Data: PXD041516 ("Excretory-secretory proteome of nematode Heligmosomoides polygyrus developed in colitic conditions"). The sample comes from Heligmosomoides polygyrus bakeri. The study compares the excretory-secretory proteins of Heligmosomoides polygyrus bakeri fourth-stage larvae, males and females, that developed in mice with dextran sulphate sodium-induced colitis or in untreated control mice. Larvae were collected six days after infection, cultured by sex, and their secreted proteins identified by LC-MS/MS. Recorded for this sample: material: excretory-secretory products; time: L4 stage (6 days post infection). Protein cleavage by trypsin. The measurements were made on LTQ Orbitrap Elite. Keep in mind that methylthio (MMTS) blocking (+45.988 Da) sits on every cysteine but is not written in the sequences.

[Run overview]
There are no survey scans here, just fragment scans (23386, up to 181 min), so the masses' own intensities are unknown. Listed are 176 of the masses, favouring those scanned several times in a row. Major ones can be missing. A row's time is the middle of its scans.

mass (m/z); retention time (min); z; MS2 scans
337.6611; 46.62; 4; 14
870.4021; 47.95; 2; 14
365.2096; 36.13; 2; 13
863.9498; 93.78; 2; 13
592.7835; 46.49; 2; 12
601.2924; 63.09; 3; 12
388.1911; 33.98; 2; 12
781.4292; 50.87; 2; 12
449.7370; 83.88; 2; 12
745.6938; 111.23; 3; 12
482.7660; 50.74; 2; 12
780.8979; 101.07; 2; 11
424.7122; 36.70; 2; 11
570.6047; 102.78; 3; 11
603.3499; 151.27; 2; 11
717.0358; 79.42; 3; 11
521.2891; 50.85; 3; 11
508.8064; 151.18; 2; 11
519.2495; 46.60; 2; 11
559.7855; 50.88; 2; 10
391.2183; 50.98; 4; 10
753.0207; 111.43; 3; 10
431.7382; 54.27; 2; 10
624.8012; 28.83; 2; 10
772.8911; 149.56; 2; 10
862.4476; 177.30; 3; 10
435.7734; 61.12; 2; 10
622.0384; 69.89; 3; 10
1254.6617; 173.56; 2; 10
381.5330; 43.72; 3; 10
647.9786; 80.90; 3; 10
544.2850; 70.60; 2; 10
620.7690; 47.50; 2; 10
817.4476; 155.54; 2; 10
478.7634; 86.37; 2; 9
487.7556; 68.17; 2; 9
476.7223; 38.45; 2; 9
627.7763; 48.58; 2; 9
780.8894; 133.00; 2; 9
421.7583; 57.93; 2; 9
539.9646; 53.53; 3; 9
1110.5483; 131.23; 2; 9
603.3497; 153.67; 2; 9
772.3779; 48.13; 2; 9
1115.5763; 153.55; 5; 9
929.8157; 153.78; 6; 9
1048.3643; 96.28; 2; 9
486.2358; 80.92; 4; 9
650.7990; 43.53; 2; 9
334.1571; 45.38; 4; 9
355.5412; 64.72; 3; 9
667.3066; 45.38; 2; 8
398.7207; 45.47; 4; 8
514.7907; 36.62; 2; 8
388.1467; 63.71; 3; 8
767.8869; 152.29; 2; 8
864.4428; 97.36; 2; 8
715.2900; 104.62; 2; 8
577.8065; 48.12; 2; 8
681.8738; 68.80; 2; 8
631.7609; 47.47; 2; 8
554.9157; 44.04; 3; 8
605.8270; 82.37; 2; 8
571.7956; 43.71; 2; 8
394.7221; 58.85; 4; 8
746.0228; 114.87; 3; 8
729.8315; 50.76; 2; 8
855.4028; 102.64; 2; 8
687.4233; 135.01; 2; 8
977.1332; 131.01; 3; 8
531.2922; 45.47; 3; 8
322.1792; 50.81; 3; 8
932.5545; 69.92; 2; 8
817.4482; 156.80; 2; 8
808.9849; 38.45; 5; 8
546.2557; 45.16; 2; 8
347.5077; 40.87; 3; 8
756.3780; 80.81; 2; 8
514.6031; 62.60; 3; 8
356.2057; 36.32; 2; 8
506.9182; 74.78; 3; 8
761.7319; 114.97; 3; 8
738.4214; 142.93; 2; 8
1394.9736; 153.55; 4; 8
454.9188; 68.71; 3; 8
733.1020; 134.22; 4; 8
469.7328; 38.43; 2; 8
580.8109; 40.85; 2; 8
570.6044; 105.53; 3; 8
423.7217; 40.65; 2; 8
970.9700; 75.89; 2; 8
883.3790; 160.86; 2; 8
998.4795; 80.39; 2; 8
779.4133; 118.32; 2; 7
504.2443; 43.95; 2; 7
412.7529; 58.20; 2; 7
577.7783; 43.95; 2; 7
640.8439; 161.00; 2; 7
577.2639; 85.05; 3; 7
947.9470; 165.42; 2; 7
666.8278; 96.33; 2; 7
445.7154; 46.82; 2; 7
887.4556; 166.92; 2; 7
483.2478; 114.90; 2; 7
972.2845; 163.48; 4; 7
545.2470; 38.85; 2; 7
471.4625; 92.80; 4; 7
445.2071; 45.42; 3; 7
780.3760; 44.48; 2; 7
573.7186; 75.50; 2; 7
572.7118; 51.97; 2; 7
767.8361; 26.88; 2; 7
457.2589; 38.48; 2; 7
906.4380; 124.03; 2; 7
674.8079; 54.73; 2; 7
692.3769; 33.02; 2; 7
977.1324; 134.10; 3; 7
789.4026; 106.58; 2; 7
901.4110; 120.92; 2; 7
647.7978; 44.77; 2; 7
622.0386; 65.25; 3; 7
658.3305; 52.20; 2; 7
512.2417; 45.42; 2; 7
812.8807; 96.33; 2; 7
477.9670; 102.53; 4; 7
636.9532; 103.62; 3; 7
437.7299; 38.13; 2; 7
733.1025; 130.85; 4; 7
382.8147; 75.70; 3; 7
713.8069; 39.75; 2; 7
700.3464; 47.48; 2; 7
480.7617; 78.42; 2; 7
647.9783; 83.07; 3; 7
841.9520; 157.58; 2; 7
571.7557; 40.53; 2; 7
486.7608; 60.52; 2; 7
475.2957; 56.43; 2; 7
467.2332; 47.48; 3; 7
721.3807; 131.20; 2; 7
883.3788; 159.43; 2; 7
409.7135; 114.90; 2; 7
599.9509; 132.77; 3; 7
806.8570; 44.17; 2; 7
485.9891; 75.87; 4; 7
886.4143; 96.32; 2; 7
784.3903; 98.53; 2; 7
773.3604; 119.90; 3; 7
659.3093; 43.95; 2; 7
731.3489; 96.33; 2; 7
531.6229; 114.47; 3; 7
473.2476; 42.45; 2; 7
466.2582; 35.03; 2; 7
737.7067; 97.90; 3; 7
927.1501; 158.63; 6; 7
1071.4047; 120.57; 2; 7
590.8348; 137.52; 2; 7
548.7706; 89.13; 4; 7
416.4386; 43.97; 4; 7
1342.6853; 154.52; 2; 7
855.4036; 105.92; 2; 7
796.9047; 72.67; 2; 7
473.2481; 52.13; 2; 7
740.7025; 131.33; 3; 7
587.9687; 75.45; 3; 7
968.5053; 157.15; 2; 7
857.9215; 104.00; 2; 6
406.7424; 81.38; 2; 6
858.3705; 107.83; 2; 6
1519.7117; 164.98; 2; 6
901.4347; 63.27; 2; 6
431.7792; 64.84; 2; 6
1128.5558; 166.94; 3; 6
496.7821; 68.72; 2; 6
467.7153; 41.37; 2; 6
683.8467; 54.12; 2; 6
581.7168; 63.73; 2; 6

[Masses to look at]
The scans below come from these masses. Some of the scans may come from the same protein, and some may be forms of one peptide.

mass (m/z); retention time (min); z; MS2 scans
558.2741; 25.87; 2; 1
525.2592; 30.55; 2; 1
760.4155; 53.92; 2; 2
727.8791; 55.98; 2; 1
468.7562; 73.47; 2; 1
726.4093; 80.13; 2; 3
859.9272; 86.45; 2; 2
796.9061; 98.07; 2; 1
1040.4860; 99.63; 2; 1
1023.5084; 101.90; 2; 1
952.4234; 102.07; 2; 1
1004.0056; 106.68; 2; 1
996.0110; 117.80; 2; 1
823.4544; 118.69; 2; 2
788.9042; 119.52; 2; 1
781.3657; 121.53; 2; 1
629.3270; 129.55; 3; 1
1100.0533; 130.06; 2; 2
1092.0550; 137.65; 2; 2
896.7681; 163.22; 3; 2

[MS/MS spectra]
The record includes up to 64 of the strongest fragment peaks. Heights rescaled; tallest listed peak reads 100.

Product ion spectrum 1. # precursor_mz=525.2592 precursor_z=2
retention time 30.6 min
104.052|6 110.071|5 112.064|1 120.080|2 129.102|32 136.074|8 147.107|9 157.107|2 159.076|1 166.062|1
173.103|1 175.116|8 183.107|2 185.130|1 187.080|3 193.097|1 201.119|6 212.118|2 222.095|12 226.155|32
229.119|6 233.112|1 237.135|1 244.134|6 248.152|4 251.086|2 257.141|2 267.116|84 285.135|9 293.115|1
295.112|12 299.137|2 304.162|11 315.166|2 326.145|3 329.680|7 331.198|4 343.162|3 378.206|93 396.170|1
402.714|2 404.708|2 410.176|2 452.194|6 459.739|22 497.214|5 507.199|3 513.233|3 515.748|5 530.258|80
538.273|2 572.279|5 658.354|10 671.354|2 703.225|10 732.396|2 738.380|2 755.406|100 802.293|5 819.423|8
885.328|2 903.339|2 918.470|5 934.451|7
Assignments:
104.052	imm(M)
136.074	imm(Y)
157.107	y1-H2O
226.155	internal PK
267.116	a2
295.112	b2
304.162	y2
329.680	y5++
378.206	y6++
459.739	y7++
513.233	y4-NH3
530.258	y4
658.354	y5
738.380	y6-NH3
755.406	y6
918.470	y7
Proposed peptide: MYPKPEER
Reliability: very high, 99%
Protein: Peptidase_M13 domain-containing protein (HPBE_LOCUS15601, A0A3P8B1C5)

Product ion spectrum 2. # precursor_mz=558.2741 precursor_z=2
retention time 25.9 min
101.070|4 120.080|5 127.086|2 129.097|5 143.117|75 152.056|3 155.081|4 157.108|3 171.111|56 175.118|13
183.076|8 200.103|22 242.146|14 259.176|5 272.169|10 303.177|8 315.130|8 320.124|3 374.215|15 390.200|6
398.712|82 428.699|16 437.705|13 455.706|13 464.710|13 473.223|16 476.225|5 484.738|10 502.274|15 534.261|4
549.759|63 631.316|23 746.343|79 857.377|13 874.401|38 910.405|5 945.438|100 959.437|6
Assignments:
101.070	imm(Q)
143.117	a2
157.108	y1-H2O
171.111	b2
175.118	y1
200.103	internal AQ
303.177	y2
315.130	internal AQD
374.215	y3
428.699	y7-H2O++
437.705	y7++
464.710	y8-NH3++
473.223	y8++
502.274	y4
549.759	precursor-NH3++
631.316	y5
746.343	y6
857.377	y7-NH3
874.401	y7
945.438	y8
Proposed peptide: AVAQDEQAQR
Reliability: very high, 99%
Protein: ALMS_motif domain-containing protein (HPBE_LOCUS16283, A0A3P8EE50)

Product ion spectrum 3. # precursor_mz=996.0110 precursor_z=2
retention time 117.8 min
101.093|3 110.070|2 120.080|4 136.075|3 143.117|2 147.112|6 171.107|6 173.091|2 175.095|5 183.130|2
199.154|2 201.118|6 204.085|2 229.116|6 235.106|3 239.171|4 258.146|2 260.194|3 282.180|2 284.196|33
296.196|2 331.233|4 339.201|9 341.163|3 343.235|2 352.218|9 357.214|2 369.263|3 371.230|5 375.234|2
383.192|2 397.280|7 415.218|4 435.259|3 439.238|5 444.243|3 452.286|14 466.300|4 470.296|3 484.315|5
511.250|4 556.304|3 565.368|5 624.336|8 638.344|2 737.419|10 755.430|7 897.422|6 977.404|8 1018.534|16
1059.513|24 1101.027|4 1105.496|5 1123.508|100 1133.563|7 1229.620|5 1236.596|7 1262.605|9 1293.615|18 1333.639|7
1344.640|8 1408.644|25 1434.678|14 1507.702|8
Assignments:
143.117	a2
147.112	y1
260.194	y2
284.196	b3
331.233	y3
383.192	internal DGLP
397.280	b4
415.218	internal LSVD
466.300	b5-H2O
484.315	b5
565.368	b6-H2O
737.419	b8-H2O
755.430	b8
897.422	y8
1059.513	y10-CH4SO
1105.496	y10-H2O
1123.508	y10
1229.620	y12-CH4SO
1236.596	y11
1293.615	y12
1344.640	y13-CH4SO
1408.644	y13
1507.702	y14
Proposed peptide: GLILSVDGLPENSSMM[Oxidation]AIK
Reliability: low, 50%
Could also be: GLILSVDGLPENSSM[Oxidation]MAIK (low, 45%)
Protein: HTH La-type RNA-binding domain-containing protein (A0A8L8KKJ9)

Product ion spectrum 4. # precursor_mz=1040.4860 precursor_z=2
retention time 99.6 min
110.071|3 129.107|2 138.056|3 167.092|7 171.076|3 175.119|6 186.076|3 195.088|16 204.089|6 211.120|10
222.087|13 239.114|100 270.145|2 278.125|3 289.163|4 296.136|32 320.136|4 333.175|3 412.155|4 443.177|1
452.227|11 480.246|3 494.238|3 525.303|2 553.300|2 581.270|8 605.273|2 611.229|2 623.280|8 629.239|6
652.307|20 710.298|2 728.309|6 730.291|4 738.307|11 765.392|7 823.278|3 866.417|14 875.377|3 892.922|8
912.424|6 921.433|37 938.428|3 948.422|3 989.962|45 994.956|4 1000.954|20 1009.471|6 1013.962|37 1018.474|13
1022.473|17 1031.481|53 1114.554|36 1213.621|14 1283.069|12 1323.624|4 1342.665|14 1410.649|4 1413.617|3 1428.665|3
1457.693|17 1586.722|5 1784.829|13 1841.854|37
Assignments:
110.071	imm(H)
167.092	internal HG-CO
175.119	y1
195.088	internal HG
211.120	a2
239.114	b2
278.125	b3-H2O
289.163	y2
296.136	b3
443.177	internal PTED
452.227	y3
494.238	b5
581.270	y4
605.273	b6-H2O
623.280	b6
652.307	y5
738.307	b7
765.392	y6
892.922	y15++
912.424	y16-H2O++
921.433	y16++
989.962	y17++
1031.481	precursor-H2O++
1114.554	y9
1213.621	y10
1342.665	y11
1410.649	b13-H2O
1428.665	b13
1457.693	y12
1586.722	y13
1784.829	y15
1841.854	y16
Proposed peptide: THGPTEDEVFTTIAEYNR
Reliability: very high, 99%
Protein: ALMS_motif domain-containing protein (HPBE_LOCUS16283, A0A3P8EE50)

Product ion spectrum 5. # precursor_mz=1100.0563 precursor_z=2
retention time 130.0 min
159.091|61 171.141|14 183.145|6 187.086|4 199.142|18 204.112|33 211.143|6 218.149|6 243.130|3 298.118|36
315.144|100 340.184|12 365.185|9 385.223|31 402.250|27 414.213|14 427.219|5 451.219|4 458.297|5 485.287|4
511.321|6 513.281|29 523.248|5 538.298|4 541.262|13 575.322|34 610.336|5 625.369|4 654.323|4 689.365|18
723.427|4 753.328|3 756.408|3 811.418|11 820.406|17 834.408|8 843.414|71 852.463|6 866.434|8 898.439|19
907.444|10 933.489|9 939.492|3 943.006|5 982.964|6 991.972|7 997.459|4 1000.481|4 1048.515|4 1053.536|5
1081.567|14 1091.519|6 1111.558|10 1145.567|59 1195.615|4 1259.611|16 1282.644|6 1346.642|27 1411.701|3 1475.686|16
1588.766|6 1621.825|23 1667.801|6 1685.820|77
Assignments:
159.091	imm(W)
199.142	b2
211.143	internal PL
218.149	y2
315.144	internal WQ
340.184	internal PLE
365.185	y3
385.223	b3
414.213	internal VWQ
427.219	internal PLES
485.287	a4
511.321	y5-CH4SO
513.281	b4
541.262	internal PLESN
575.322	y5
610.336	b5
625.369	y6-CH4SO
689.365	y6
756.408	y7-CH4SO
811.418	y15-CH4SO++
820.406	y7
834.408	y15-H2O++
843.414	y15++
852.463	b7
898.439	y16-H2O++
907.444	y16++
933.489	y8
939.492	b8
991.972	y17-NH3++
1000.481	y17++
1048.515	y9
1053.536	b9
1081.567	y10-CH4SO
1145.567	y10
1195.615	y11-CH4SO
1259.611	y11
1282.644	y12-CH4SO
1346.642	y12
1475.686	y13
1588.766	y14
1621.825	y15-CH4SO
1667.801	y15-H2O
1685.820	y15
Proposed peptide: VVWQPLESNPDIMNPLM[Oxidation]AK as its M+1 isotope
Reliability: very high, 98%
Protein: Ubiquitin carboxyl-terminal hydrolase (HPBE_LOCUS12333, A0A3P8CUZ9)

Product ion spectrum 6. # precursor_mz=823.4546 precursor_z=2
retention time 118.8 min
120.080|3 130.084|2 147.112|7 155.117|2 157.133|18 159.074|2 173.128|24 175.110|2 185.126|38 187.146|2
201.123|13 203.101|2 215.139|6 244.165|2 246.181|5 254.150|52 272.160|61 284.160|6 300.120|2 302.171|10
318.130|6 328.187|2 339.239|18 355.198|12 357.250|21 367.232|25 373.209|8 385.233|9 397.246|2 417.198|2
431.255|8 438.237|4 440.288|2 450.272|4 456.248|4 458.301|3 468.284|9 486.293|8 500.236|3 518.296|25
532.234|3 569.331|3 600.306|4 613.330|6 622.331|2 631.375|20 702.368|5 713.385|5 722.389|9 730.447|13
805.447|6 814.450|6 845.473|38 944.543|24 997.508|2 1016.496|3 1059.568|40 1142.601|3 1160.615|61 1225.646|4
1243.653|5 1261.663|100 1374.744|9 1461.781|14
Assignments:
130.084	y1-NH3
147.112	y1
157.133	a2
173.128	internal SI-CO
185.126	b2
187.146	internal IT-CO
201.123	internal SI
203.101	internal TT
215.139	internal IT
244.165	a3
246.181	y2
254.150	b3-H2O
272.160	b3
284.160	internal SIT-H2O
300.120	internal TTD-H2O
302.171	internal SIT
318.130	internal TTD
328.187	internal DVI
367.232	b4-H2O
373.209	internal ASIT
417.198	internal TTDV
458.301	a5
468.284	b5-H2O
486.293	b5
518.296	y5
569.331	b6-H2O
622.331	y12-H2O++
631.375	y6
702.368	b7
722.389	y14-H2O++
730.447	y7
814.450	precursor-H2O++
845.473	y8
944.543	y9
1059.568	y10
1142.601	y11-H2O
1160.615	y11
1243.653	y12-H2O
1261.663	y12
1374.744	y13
1461.781	y14
Proposed peptide: LASITTDVDVISNAVK
Reliability: very high, 99%
Protein: HTH La-type RNA-binding domain-containing protein (A0A8L8KKJ9)

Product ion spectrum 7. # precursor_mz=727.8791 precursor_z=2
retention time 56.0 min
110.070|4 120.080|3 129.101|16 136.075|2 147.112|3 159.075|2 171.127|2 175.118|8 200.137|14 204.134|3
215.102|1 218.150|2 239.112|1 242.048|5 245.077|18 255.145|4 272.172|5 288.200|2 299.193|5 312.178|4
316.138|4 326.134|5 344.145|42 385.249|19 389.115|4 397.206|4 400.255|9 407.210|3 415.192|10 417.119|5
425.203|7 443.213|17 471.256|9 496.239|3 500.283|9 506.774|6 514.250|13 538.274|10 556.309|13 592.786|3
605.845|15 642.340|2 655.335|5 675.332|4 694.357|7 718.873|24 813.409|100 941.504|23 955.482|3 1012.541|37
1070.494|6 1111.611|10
Assignments:
175.118	y1
200.137	internal AK
215.102	internal DV
245.077	b2
255.145	y2-NH3
272.172	y2
326.134	b3-H2O
344.145	b3
407.210	y7++
425.203	b4-H2O
443.213	b4
471.256	y8++
496.239	b5-H2O
500.283	y4
506.774	y9++
514.250	b5
556.309	y10++
605.845	y11++
642.340	b6
718.873	precursor-H2O++
813.409	y7
941.504	y8
1012.541	y9
1070.494	b10
1111.611	y10
Proposed peptide: EDVVAKPTDDIPR
Reliability: very high, 99%
Protein: Large ribosomal subunit protein uL22 (HPBE_LOCUS7317, A0A3P8BFQ0)

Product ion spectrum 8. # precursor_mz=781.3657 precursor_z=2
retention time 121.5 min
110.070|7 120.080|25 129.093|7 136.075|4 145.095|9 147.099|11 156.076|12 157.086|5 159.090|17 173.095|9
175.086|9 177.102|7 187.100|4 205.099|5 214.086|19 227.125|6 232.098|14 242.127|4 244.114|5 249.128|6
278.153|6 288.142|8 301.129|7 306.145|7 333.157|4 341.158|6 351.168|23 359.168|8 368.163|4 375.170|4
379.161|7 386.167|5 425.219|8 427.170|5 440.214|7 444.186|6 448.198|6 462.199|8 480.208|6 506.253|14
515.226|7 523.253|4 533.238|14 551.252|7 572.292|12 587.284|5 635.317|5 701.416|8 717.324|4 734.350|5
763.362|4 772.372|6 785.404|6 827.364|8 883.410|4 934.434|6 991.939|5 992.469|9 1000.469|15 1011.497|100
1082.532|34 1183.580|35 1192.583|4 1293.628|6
Assignments:
120.080	imm(F)
177.102	internal GF-CO
205.099	internal GF
278.153	y2
306.145	internal GFT
351.168	a4
379.161	b4
425.219	y3
440.214	internal PENV
462.199	b5-H2O
480.208	b5
506.253	y8++
533.238	b6-H2O
572.292	y4
587.284	internal PENVF
734.350	internal PENVFF
772.372	precursor-H2O++
785.404	y6
1011.497	y8
1082.532	y9
1183.580	y10
Proposed peptide: SSGFTAPENVFFMK
Reliability: high, 90%
Protein: Ubiquitin carboxyl-terminal hydrolase (HPBE_LOCUS12333, A0A3P8CUZ9)

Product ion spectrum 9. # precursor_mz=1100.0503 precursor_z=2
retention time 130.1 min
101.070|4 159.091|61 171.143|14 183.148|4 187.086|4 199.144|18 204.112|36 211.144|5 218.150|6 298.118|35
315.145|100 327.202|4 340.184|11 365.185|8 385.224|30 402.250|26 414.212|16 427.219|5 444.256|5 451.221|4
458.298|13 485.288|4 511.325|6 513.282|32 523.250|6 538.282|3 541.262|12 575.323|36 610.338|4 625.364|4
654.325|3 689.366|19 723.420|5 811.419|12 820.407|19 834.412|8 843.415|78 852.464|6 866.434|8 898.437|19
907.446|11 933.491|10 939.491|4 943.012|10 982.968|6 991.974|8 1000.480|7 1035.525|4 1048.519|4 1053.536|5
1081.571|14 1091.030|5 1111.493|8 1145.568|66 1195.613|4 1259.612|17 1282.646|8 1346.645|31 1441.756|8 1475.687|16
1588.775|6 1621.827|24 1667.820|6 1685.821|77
Assignments:
101.070	imm(Q)
159.091	imm(W)
183.148	internal PL-CO
199.144	b2
211.144	internal PL
218.150	y2
315.145	internal WQ
340.184	internal PLE
365.185	y3
385.224	b3
414.212	internal VWQ
427.219	internal PLES
485.288	a4
511.325	y5-CH4SO
513.282	b4
541.262	internal PLESN
575.323	y5
610.338	b5
625.364	y6-CH4SO
689.366	y6
723.420	b6
811.419	y15-CH4SO++
820.407	y7
834.412	y15-H2O++
843.415	y15++
852.464	b7
898.437	y16-H2O++
907.446	y16++
933.491	y8
939.491	b8
991.974	y17-NH3++
1000.480	y17++
1035.525	b9-H2O
1048.519	y9
1053.536	b9
1081.571	y10-CH4SO
1145.568	y10
1195.613	y11-CH4SO
1259.612	y11
1282.646	y12-CH4SO
1346.645	y12
1475.687	y13
1588.775	y14
1621.827	y15-CH4SO
1667.820	y15-H2O
1685.821	y15
Proposed peptide: VVWQPLESNPDIMNPLM[Oxidation]AK as its M+1 isotope
Reliability: very high, 98%
Protein: Ubiquitin carboxyl-terminal hydrolase (HPBE_LOCUS12333, A0A3P8CUZ9)

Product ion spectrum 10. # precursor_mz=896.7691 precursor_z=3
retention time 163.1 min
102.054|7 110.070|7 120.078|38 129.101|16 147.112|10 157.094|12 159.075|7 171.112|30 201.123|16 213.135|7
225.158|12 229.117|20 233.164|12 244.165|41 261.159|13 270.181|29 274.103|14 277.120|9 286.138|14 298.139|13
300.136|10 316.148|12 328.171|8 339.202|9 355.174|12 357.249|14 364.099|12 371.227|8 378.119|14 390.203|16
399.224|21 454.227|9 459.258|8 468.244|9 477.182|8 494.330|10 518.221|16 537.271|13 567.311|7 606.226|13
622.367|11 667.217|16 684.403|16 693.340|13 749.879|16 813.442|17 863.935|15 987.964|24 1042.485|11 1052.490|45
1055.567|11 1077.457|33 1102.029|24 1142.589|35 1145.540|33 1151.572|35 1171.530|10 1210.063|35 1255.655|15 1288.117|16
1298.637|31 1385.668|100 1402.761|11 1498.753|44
Assignments:
102.054	imm(E)
110.070	imm(H)
120.078	imm(F)
129.101	y1-H2O
147.112	y1
171.112	b2
201.123	internal IS
229.117	internal VE
244.165	y2
270.181	b3
286.138	internal GVE
298.139	internal VES-H2O
316.148	internal VES
357.249	y3
364.099	internal CVD
371.227	a4
399.224	b4
468.244	b5-H2O
477.182	internal VECV
567.311	b6-H2O
622.367	y5
693.340	y12++
749.879	y13++
863.935	y15++
987.964	y17++
1052.490	y18++
1077.457	b10
1102.029	y19++
1145.540	y20++
1151.572	y10
1210.063	y21++
1288.117	y23++
1298.637	y11
1385.668	y12
1498.753	y13
Proposed peptide: IGVESVECVDIISFDDDALQHLPK
Reliability: very high, 99%
Protein: Ubiquitin carboxyl-terminal hydrolase (HPBE_LOCUS12333, A0A3P8CUZ9)

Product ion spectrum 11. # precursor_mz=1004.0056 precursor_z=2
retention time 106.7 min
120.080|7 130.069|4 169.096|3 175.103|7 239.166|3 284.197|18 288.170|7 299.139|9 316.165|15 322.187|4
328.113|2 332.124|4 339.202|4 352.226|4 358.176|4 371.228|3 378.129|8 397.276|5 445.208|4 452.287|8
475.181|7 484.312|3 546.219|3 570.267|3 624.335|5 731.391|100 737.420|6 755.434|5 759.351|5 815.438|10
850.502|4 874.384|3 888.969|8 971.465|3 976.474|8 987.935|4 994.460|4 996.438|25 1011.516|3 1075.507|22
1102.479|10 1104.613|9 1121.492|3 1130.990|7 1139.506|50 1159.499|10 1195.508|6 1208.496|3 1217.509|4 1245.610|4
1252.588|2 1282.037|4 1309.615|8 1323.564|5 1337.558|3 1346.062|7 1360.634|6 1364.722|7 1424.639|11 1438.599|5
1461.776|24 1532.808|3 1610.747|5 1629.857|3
Assignments:
284.197	b3
397.276	b4
484.312	b5
737.420	b8-H2O
755.434	b8
850.502	b9-H2O
1121.492	y10-H2O
1139.506	y10
1252.588	y11
1309.615	y12
1364.722	b14-H2O
1424.639	y13
1610.747	y15
Proposed peptide: GLILSVDGLPENSSMM[Dioxidation]AIK
Reliability: very low, 20%
Could also be: GLILSVDGLPENSSM[Dioxidation]MAIK (very low, 15%); other (moderate, 65%)
Protein: HTH La-type RNA-binding domain-containing protein (A0A8L8KKJ9), if the peptide is right

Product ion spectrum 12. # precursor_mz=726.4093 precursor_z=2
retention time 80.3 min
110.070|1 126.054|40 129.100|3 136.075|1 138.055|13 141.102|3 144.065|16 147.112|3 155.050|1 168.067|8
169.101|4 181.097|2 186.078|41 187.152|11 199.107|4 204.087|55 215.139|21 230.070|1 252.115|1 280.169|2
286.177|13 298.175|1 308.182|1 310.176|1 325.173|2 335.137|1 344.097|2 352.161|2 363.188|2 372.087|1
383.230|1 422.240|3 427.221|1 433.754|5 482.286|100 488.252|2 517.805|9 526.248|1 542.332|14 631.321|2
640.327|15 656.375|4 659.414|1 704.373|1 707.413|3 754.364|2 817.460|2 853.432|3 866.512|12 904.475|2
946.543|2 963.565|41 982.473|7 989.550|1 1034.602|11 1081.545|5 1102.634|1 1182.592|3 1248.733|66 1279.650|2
Assignments:
138.055	ox HexNAc fragment
144.065	ox HexNAc fragment
147.112	y1
168.067	ox HexNAc-2H2O
186.078	ox HexNAc-H2O
204.087	ox HexNAc
215.139	b2
286.177	b3
383.230	b4
422.240	internal PPLN
482.286	y10++
517.805	y11++
542.332	y6
656.375	y7
707.413	b7
866.512	y9
946.543	y10-NH3
963.565	y10
989.550	b11
1034.602	y11
1102.634	b12
1248.733	Y0
Proposed peptide: T[Glycan:O-HexNAc1]LAPPLNPGGALK
Reliability: high, 90%
Protein: ALMS_motif domain-containing protein (HPBE_LOCUS16283, A0A3P8EE50)

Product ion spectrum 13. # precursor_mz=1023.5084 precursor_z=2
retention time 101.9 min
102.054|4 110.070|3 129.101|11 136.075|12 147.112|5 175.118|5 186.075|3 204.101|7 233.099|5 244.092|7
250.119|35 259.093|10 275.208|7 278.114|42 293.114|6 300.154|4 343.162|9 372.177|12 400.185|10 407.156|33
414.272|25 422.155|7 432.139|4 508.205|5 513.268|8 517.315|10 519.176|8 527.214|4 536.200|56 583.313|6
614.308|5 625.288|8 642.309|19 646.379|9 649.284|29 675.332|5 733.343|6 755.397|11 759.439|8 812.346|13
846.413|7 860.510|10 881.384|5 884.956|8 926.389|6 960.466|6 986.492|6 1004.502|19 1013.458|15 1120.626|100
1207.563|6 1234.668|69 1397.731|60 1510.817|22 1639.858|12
Assignments:
102.054	imm(E)
129.101	y1-H2O
136.075	imm(Y)
147.112	y1
250.119	a2
259.093	internal EE
275.208	y2
278.114	b2
293.114	internal YE
372.177	internal EEL
407.156	b3
422.155	internal YEE
508.205	a4
519.176	b4-NH3
536.200	b4
646.379	y5
649.284	b5
733.343	internal PYTLEE
812.346	b6
860.510	y7
884.956	y14++
926.389	b7
1120.626	y9
1234.668	y10
1397.731	y11
1510.817	y12
1639.858	y13
Proposed peptide: NYEELYNPYTLEELKK
Reliability: very high, 99%
Protein: Peptidase_M13_N domain-containing protein (HPBE_LOCUS7969, A0A3P7XJ53)

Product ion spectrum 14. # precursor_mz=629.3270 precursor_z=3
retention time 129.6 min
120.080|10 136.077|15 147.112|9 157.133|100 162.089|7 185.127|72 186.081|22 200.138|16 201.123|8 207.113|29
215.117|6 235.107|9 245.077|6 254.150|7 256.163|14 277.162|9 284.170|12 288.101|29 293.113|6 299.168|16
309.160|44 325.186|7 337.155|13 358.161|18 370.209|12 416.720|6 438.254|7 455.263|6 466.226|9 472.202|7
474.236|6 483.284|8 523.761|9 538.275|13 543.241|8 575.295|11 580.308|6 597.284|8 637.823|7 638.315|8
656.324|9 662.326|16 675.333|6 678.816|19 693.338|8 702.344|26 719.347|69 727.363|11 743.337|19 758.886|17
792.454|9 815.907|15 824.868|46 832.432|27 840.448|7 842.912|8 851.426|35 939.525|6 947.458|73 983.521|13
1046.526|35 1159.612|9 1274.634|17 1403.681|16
Assignments:
120.080	imm(F)
147.112	y1
157.133	a2
185.127	b2
207.113	internal SF-CO
235.107	internal SF
245.077	internal ED
256.163	b3
284.170	y2
358.161	internal IED
370.209	b4
416.720	y8++
472.202	internal NIED
474.236	y9++
575.295	y5
580.308	y11++
637.823	y12++
662.326	y6
693.338	y13-H2O++
702.344	y13++
719.347	y7
727.363	b7
758.886	y14++
815.907	y15++
832.432	y8
840.448	b8
842.912	y16-NH3++
851.426	y16++
947.458	y9
1046.526	y10
1159.612	y11
1274.634	y12
1403.681	y13
Proposed peptide: ALANIEDLVDLGSGSFHK
Reliability: very high, 99%
Protein: Ubiquitin carboxyl-terminal hydrolase (HPBE_LOCUS12333, A0A3P8CUZ9)

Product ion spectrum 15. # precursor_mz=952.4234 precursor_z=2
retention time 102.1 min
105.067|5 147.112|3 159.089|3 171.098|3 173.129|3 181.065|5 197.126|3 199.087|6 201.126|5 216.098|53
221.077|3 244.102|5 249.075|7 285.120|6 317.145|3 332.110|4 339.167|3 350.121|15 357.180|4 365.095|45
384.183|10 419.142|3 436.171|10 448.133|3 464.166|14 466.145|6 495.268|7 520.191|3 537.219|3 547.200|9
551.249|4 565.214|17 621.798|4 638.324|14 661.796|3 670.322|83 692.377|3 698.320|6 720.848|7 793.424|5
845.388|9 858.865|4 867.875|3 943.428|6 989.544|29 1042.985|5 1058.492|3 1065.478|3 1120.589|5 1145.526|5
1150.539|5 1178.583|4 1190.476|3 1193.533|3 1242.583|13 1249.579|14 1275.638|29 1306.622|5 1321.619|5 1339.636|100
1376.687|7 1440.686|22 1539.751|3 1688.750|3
Assignments:
147.112	y1
173.129	internal VT-CO
201.126	internal VT
216.098	b2
221.077	internal CV-CO
249.075	internal CV
332.110	internal CVT-H2O
350.121	internal CVT
365.095	b3
436.171	a4
464.166	b4
537.219	a5
547.200	b5-H2O
551.249	y4
565.214	b5
621.798	y10++
638.324	y11-CH4SO++
670.322	y11++
698.320	y5
720.848	y12++
845.388	y6
943.428	precursor-H2O++
1058.492	y8
1145.526	y9
1178.583	y10-CH4SO
1242.583	y10
1275.638	y11-CH4SO
1321.619	y11-H2O
1339.636	y11
1376.687	y12-CH4SO
1440.686	y12
1539.751	y13
1688.750	y14
Proposed peptide: SQCVTPPSNVFFM[Oxidation]EQK
Reliability: very high, 99%
Protein: Ubiquitin carboxyl-terminal hydrolase (HPBE_LOCUS12333, A0A3P8CUZ9)

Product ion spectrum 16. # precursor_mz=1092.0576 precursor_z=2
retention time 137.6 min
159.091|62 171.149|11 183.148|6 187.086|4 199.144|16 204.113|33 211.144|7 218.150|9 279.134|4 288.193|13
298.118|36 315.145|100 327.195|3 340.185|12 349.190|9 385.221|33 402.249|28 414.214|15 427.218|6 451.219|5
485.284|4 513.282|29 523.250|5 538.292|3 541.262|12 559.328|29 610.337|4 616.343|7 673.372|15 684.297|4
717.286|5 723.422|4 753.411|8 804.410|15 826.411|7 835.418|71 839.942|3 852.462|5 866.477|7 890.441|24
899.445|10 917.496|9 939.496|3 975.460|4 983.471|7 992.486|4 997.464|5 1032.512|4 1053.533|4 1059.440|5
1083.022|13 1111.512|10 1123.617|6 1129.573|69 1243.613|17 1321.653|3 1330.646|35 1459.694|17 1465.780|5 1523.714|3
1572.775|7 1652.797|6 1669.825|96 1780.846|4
Assignments:
159.091	imm(W)
171.149	a2
183.148	internal PL-CO
199.144	b2
211.144	internal PL
218.150	y2
315.145	internal WQ
340.185	internal PLE
349.190	y3
385.221	b3
414.214	internal VWQ
427.218	internal PLES
485.284	a4
513.282	b4
541.262	internal PLESN
559.328	y5
610.337	b5
673.372	y6
723.422	b6
804.410	y7
826.411	y15-H2O++
835.418	y15++
852.462	b7
890.441	y16-H2O++
899.445	y16++
917.496	y8
939.496	b8
983.471	y17-H2O++
992.486	y17++
1032.512	y9
1053.533	b9
1129.573	y10
1243.613	y11
1330.646	y12
1459.694	y13
1572.775	y14
1652.797	y15-NH3
1669.825	y15
1780.846	y16-NH3
Proposed peptide: VVWQPLESNPDIMNPLMAK as its M+1 isotope
Reliability: very high, 99%
Protein: Ubiquitin carboxyl-terminal hydrolase (HPBE_LOCUS12333, A0A3P8CUZ9)

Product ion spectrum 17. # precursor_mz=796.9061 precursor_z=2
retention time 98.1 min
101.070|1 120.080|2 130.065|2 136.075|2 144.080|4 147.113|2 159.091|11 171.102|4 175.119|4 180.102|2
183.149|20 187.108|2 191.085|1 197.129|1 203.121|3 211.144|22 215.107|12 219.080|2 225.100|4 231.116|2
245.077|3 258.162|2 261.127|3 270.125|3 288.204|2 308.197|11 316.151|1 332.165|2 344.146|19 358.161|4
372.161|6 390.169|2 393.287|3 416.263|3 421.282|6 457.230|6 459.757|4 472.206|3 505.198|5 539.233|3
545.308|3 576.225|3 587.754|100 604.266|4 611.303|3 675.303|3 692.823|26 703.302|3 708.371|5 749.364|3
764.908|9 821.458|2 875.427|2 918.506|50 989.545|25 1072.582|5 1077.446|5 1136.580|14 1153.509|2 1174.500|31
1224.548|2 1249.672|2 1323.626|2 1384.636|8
Assignments:
101.070	imm(Q)
136.075	imm(Y)
175.119	y1
187.108	a2
288.204	y2
316.151	a3
332.165	internal LM[Oxidation]A
344.146	b3
358.161	internal DEL
372.161	internal ELM[Oxidation]-H2O
390.169	internal ELM[Oxidation]
416.263	y3
457.230	b4
459.757	y7++
505.198	internal DELM[Oxidation]
545.308	y4
604.266	b5
611.303	b6-CH4SO
675.303	b6
708.371	y5
764.908	precursor-CH4SO++
821.458	y6
918.506	y7
989.545	y8
1072.582	y9-CH4SO
1136.580	y9
1249.672	y10
Proposed peptide: VDELM[Oxidation]APIYEQLR
Reliability: very high, 99%
Protein: Ubiquitin carboxyl-terminal hydrolase (HPBE_LOCUS12333, A0A3P8CUZ9)

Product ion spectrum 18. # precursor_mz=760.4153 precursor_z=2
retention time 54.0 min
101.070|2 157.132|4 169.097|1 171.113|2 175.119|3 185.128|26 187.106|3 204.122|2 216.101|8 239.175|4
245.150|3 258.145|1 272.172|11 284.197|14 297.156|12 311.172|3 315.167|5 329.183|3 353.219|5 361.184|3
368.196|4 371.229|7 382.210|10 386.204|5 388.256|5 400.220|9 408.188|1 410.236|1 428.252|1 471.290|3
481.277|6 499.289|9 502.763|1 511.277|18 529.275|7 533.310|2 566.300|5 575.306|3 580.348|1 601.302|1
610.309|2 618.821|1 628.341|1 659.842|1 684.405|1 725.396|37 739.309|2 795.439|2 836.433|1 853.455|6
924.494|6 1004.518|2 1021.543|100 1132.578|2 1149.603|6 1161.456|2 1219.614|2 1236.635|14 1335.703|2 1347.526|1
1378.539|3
Assignments:
101.070	imm(Q)
157.132	a2
169.097	internal PA
171.113	internal AV
175.119	y1
185.128	b2
187.106	internal VS
258.145	internal AVS
272.172	y2
284.197	b3
297.156	internal QPA
315.167	internal VSQ
353.219	b4-H2O
371.229	b4
382.210	internal QPVG
386.204	internal AVSQ
471.290	a5
481.277	b5-H2O
499.289	b5
502.763	y10-NH3++
511.277	y10++
529.275	y5
566.300	y11-H2O++
575.306	y11++
610.309	y12-NH3++
618.821	y12++
628.341	y6
659.842	y13-NH3++
725.396	y7
795.439	b8
836.433	y8-NH3
853.455	y8
924.494	y9
1004.518	y10-NH3
1021.543	y10
1132.578	y11-NH3
1149.603	y11
1219.614	y12-NH3
1236.635	y12
1335.703	y13
Proposed peptide: IAVSQPAQPVGAEPR
Reliability: very high, 99%
Protein: ALMS_motif domain-containing protein (HPBE_LOCUS16283, A0A3P8EE50)

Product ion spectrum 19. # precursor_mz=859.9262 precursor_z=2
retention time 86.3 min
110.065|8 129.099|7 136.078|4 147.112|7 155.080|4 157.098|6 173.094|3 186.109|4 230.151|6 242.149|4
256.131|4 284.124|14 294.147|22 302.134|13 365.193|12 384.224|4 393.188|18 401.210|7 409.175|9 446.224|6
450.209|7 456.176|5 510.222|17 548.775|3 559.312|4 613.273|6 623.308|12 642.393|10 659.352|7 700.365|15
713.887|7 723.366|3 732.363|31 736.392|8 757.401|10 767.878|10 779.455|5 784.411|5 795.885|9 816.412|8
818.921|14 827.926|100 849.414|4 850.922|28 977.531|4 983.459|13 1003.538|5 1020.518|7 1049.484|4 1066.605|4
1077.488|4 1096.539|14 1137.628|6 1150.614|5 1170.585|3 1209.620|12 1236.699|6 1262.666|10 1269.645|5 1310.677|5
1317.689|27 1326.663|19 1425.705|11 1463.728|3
Assignments:
136.078	imm(Y)
147.112	y1
157.098	a2
230.151	y2-CH4SO
242.149	internal LQ
256.131	b3
294.147	y2
365.193	a4
393.188	b4
409.175	y3
446.224	y4-CH4SO
450.209	b5
510.222	y4
548.775	b10++
559.312	y5-CH4SO
613.273	b6
623.308	y5
700.365	y12-CH4SO++
723.366	y12-H2O++
732.363	y12++
736.392	y6
767.878	y13++
784.411	y14-CH4SO++
816.412	y14++
827.926	precursor-CH4SO++
850.922	precursor-H2O++
977.531	y8
983.459	b9
1096.539	b10
1209.620	b11
1262.666	y11-CH4SO
1269.645	y10
1310.677	b12
1326.663	y11
1425.705	b13
1463.728	y12
Proposed peptide: SPAHGYELQILTDM[Oxidation]K
Reliability: very high, 99%
Protein: Peptidase_M13_N domain-containing protein (HPBE_LOCUS7969, A0A3P7XJ53)

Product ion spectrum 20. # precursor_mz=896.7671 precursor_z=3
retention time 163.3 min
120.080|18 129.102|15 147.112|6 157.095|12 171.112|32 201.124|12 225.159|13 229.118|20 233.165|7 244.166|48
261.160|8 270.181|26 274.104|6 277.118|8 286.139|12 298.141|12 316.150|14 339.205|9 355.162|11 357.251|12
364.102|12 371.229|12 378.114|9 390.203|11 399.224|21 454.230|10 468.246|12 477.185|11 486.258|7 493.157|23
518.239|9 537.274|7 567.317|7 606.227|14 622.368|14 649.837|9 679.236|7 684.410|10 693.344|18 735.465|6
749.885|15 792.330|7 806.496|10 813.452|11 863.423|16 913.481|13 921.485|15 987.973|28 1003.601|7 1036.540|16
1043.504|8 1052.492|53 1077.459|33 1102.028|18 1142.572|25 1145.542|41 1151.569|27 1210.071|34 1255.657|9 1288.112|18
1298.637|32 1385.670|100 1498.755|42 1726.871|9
Same precursor as scan 10 and at about the same time. Recurring here: that scan's y13, y13++, y17++, y18++, y19++, y20++, y21++ and y23++.
Assignments:
120.080	imm(F)
129.102	y1-H2O
147.112	y1
171.112	b2
201.124	internal IS
229.118	internal VE
244.166	y2
270.181	b3
286.139	internal GVE
298.141	internal VES-H2O
316.150	internal VES
357.251	y3
364.102	internal CVD
371.229	a4
378.114	internal VEC
399.224	b4
468.246	b5-H2O
477.185	internal VECV
486.258	b5
493.157	internal FDDD
567.317	b6-H2O
622.368	y5
693.344	y12++
749.885	y13++
806.496	y7
913.481	y16++
987.973	y17++
1036.540	y9
1052.492	y18++
1077.459	b10
1102.028	y19++
1145.542	y20++
1151.569	y10
1210.071	y21++
1288.112	y23++
1298.637	y11
1385.670	y12
1498.755	y13
1726.871	y15
Proposed peptide: IGVESVECVDIISFDDDALQHLPK
Reliability: very high, 99%
Protein: Ubiquitin carboxyl-terminal hydrolase (HPBE_LOCUS12333, A0A3P8CUZ9)

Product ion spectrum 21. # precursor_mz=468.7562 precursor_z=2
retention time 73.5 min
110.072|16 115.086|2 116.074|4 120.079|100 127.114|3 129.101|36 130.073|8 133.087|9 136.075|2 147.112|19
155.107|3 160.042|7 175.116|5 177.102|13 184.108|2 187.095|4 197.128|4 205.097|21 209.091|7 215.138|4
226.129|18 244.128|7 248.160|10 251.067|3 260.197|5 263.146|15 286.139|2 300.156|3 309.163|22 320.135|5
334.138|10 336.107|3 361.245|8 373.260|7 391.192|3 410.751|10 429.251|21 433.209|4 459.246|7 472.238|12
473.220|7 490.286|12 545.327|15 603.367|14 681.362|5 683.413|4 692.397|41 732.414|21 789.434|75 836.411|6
Assignments:
120.079	imm(F)
129.101	y1-H2O
147.112	y1
177.102	a2
197.128	internal LT-H2O
205.097	b2
215.138	internal LT
248.160	y2
300.156	internal GEI
334.138	b3
361.245	y3
490.286	y4
603.367	y5
732.414	y6
789.434	y7
Proposed peptide: FGEIELTK
Reliability: very high, 99%
Protein: HTH La-type RNA-binding domain-containing protein (A0A8L8KKJ9)

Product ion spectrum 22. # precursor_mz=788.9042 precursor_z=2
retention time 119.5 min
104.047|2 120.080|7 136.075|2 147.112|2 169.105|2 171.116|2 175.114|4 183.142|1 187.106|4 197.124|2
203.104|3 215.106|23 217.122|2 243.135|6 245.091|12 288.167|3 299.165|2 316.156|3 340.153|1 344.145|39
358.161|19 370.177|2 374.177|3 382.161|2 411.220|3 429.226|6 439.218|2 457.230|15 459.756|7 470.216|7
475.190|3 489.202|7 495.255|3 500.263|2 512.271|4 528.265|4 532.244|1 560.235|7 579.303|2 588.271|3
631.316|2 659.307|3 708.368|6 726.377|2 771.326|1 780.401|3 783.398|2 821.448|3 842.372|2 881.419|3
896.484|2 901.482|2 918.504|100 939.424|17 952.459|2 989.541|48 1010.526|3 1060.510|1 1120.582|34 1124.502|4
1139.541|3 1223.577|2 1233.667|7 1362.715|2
Compared with scan 17, the neutral mass is about 16.00 Da lighter. The peaks in common include scan 17's b3, b4, y5, y6, y7, y7++ and y8. Shifted by that mass: scan 17's b5 to 588.271, b6 to 659.307, y9 to 1120.582, y10 to 1233.667.
Assignments:
136.075	imm(Y)
187.106	a2
243.135	internal EL
340.153	internal DEL-H2O
344.145	b3
358.161	internal DEL
374.177	internal ELM
439.218	b4-H2O
457.230	b4
459.756	y7++
489.202	internal DELM
588.271	b5
631.316	a6
659.307	b6
708.368	y5
821.448	y6
901.482	y7-NH3
918.504	y7
989.541	y8
1120.582	y9
1233.667	y10
1362.715	y11
Proposed peptide: VDELMAPIYEQLR
Reliability: very high, 99%
Protein: Ubiquitin carboxyl-terminal hydrolase (HPBE_LOCUS12333, A0A3P8CUZ9)

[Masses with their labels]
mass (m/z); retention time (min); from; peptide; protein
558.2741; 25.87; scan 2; AVAQDEQAQR; ALMS_motif domain-containing protein (A0A3P8EE50)
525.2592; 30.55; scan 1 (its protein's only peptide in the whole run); MYPKPEER; Peptidase_M13 domain-containing protein (A0A3P8B1C5) (rests on one peptide)
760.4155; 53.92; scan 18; IAVSQPAQPVGAEPR; ALMS_motif domain-containing protein (A0A3P8EE50)
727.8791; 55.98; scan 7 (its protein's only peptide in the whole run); EDVVAKPTDDIPR; Large ribosomal subunit protein uL22 (A0A3P8BFQ0) (rests on one peptide)
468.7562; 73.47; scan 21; FGEIELTK; HTH La-type RNA-binding domain-containing protein (A0A8L8KKJ9)
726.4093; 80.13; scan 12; T[Glycan:O-HexNAc1]LAPPLNPGGALK; ALMS_motif domain-containing protein (A0A3P8EE50)
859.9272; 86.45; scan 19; SPAHGYELQILTDM[Oxidation]K; Peptidase_M13_N domain-containing protein (A0A3P7XJ53)
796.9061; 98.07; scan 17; VDELM[Oxidation]APIYEQLR; Ubiquitin carboxyl-terminal hydrolase (A0A3P8CUZ9)
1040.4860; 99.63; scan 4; THGPTEDEVFTTIAEYNR; ALMS_motif domain-containing protein (A0A3P8EE50)
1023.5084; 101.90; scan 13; NYEELYNPYTLEELKK; Peptidase_M13_N domain-containing protein (A0A3P7XJ53)
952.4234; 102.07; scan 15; SQCVTPPSNVFFM[Oxidation]EQK; Ubiquitin carboxyl-terminal hydrolase (A0A3P8CUZ9)
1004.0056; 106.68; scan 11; GLILSVDGLPENSSMM[Dioxidation]AIK (only a guess); HTH La-type RNA-binding domain-containing protein (A0A8L8KKJ9), if the peptide is right
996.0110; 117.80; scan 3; GLILSVDGLPENSSMM[Oxidation]AIK (site uncertain); HTH La-type RNA-binding domain-containing protein (A0A8L8KKJ9)
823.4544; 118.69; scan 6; LASITTDVDVISNAVK; HTH La-type RNA-binding domain-containing protein (A0A8L8KKJ9)
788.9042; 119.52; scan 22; VDELMAPIYEQLR; Ubiquitin carboxyl-terminal hydrolase (A0A3P8CUZ9)
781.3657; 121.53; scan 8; SSGFTAPENVFFMK; Ubiquitin carboxyl-terminal hydrolase (A0A3P8CUZ9)
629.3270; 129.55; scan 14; ALANIEDLVDLGSGSFHK; Ubiquitin carboxyl-terminal hydrolase (A0A3P8CUZ9)
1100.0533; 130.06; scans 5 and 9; VVWQPLESNPDIMNPLM[Oxidation]AK as its M+1 isotope; Ubiquitin carboxyl-terminal hydrolase (A0A3P8CUZ9)
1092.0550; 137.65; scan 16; VVWQPLESNPDIMNPLMAK as its M+1 isotope; Ubiquitin carboxyl-terminal hydrolase (A0A3P8CUZ9)
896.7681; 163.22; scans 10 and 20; IGVESVECVDIISFDDDALQHLPK; Ubiquitin carboxyl-terminal hydrolase (A0A3P8CUZ9)

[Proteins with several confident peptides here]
- Scans 2, 4, 12 and 18: 4 peptides of ALMS_motif domain-containing protein (HPBE_LOCUS16283, A0A3P8EE50). These scans cover residues 130-139, 158-175, 264-278 and 656-668 of its 745 residues.
- Scans 3, 6 and 21: 3 peptides of HTH La-type RNA-binding domain-containing protein (A0A8L8KKJ9). These scans cover residues 40-55, 131-138 and 184-202 of its 299 residues. Scan 11 may belong here too.
- Scans 5, 8, 9, 10, 14, 15, 16, 17, 20 and 22: 6 peptides of Ubiquitin carboxyl-terminal hydrolase (HPBE_LOCUS12333, A0A3P8CUZ9). These scans cover residues 4-46, 61-89, 102-119 and 248-261 of its 399 residues.
- Scans 13 and 19: 2 peptides of Peptidase_M13_N domain-containing protein (HPBE_LOCUS7969, A0A3P7XJ53). These scans cover residues 161-175 and 305-320 of its 531 residues.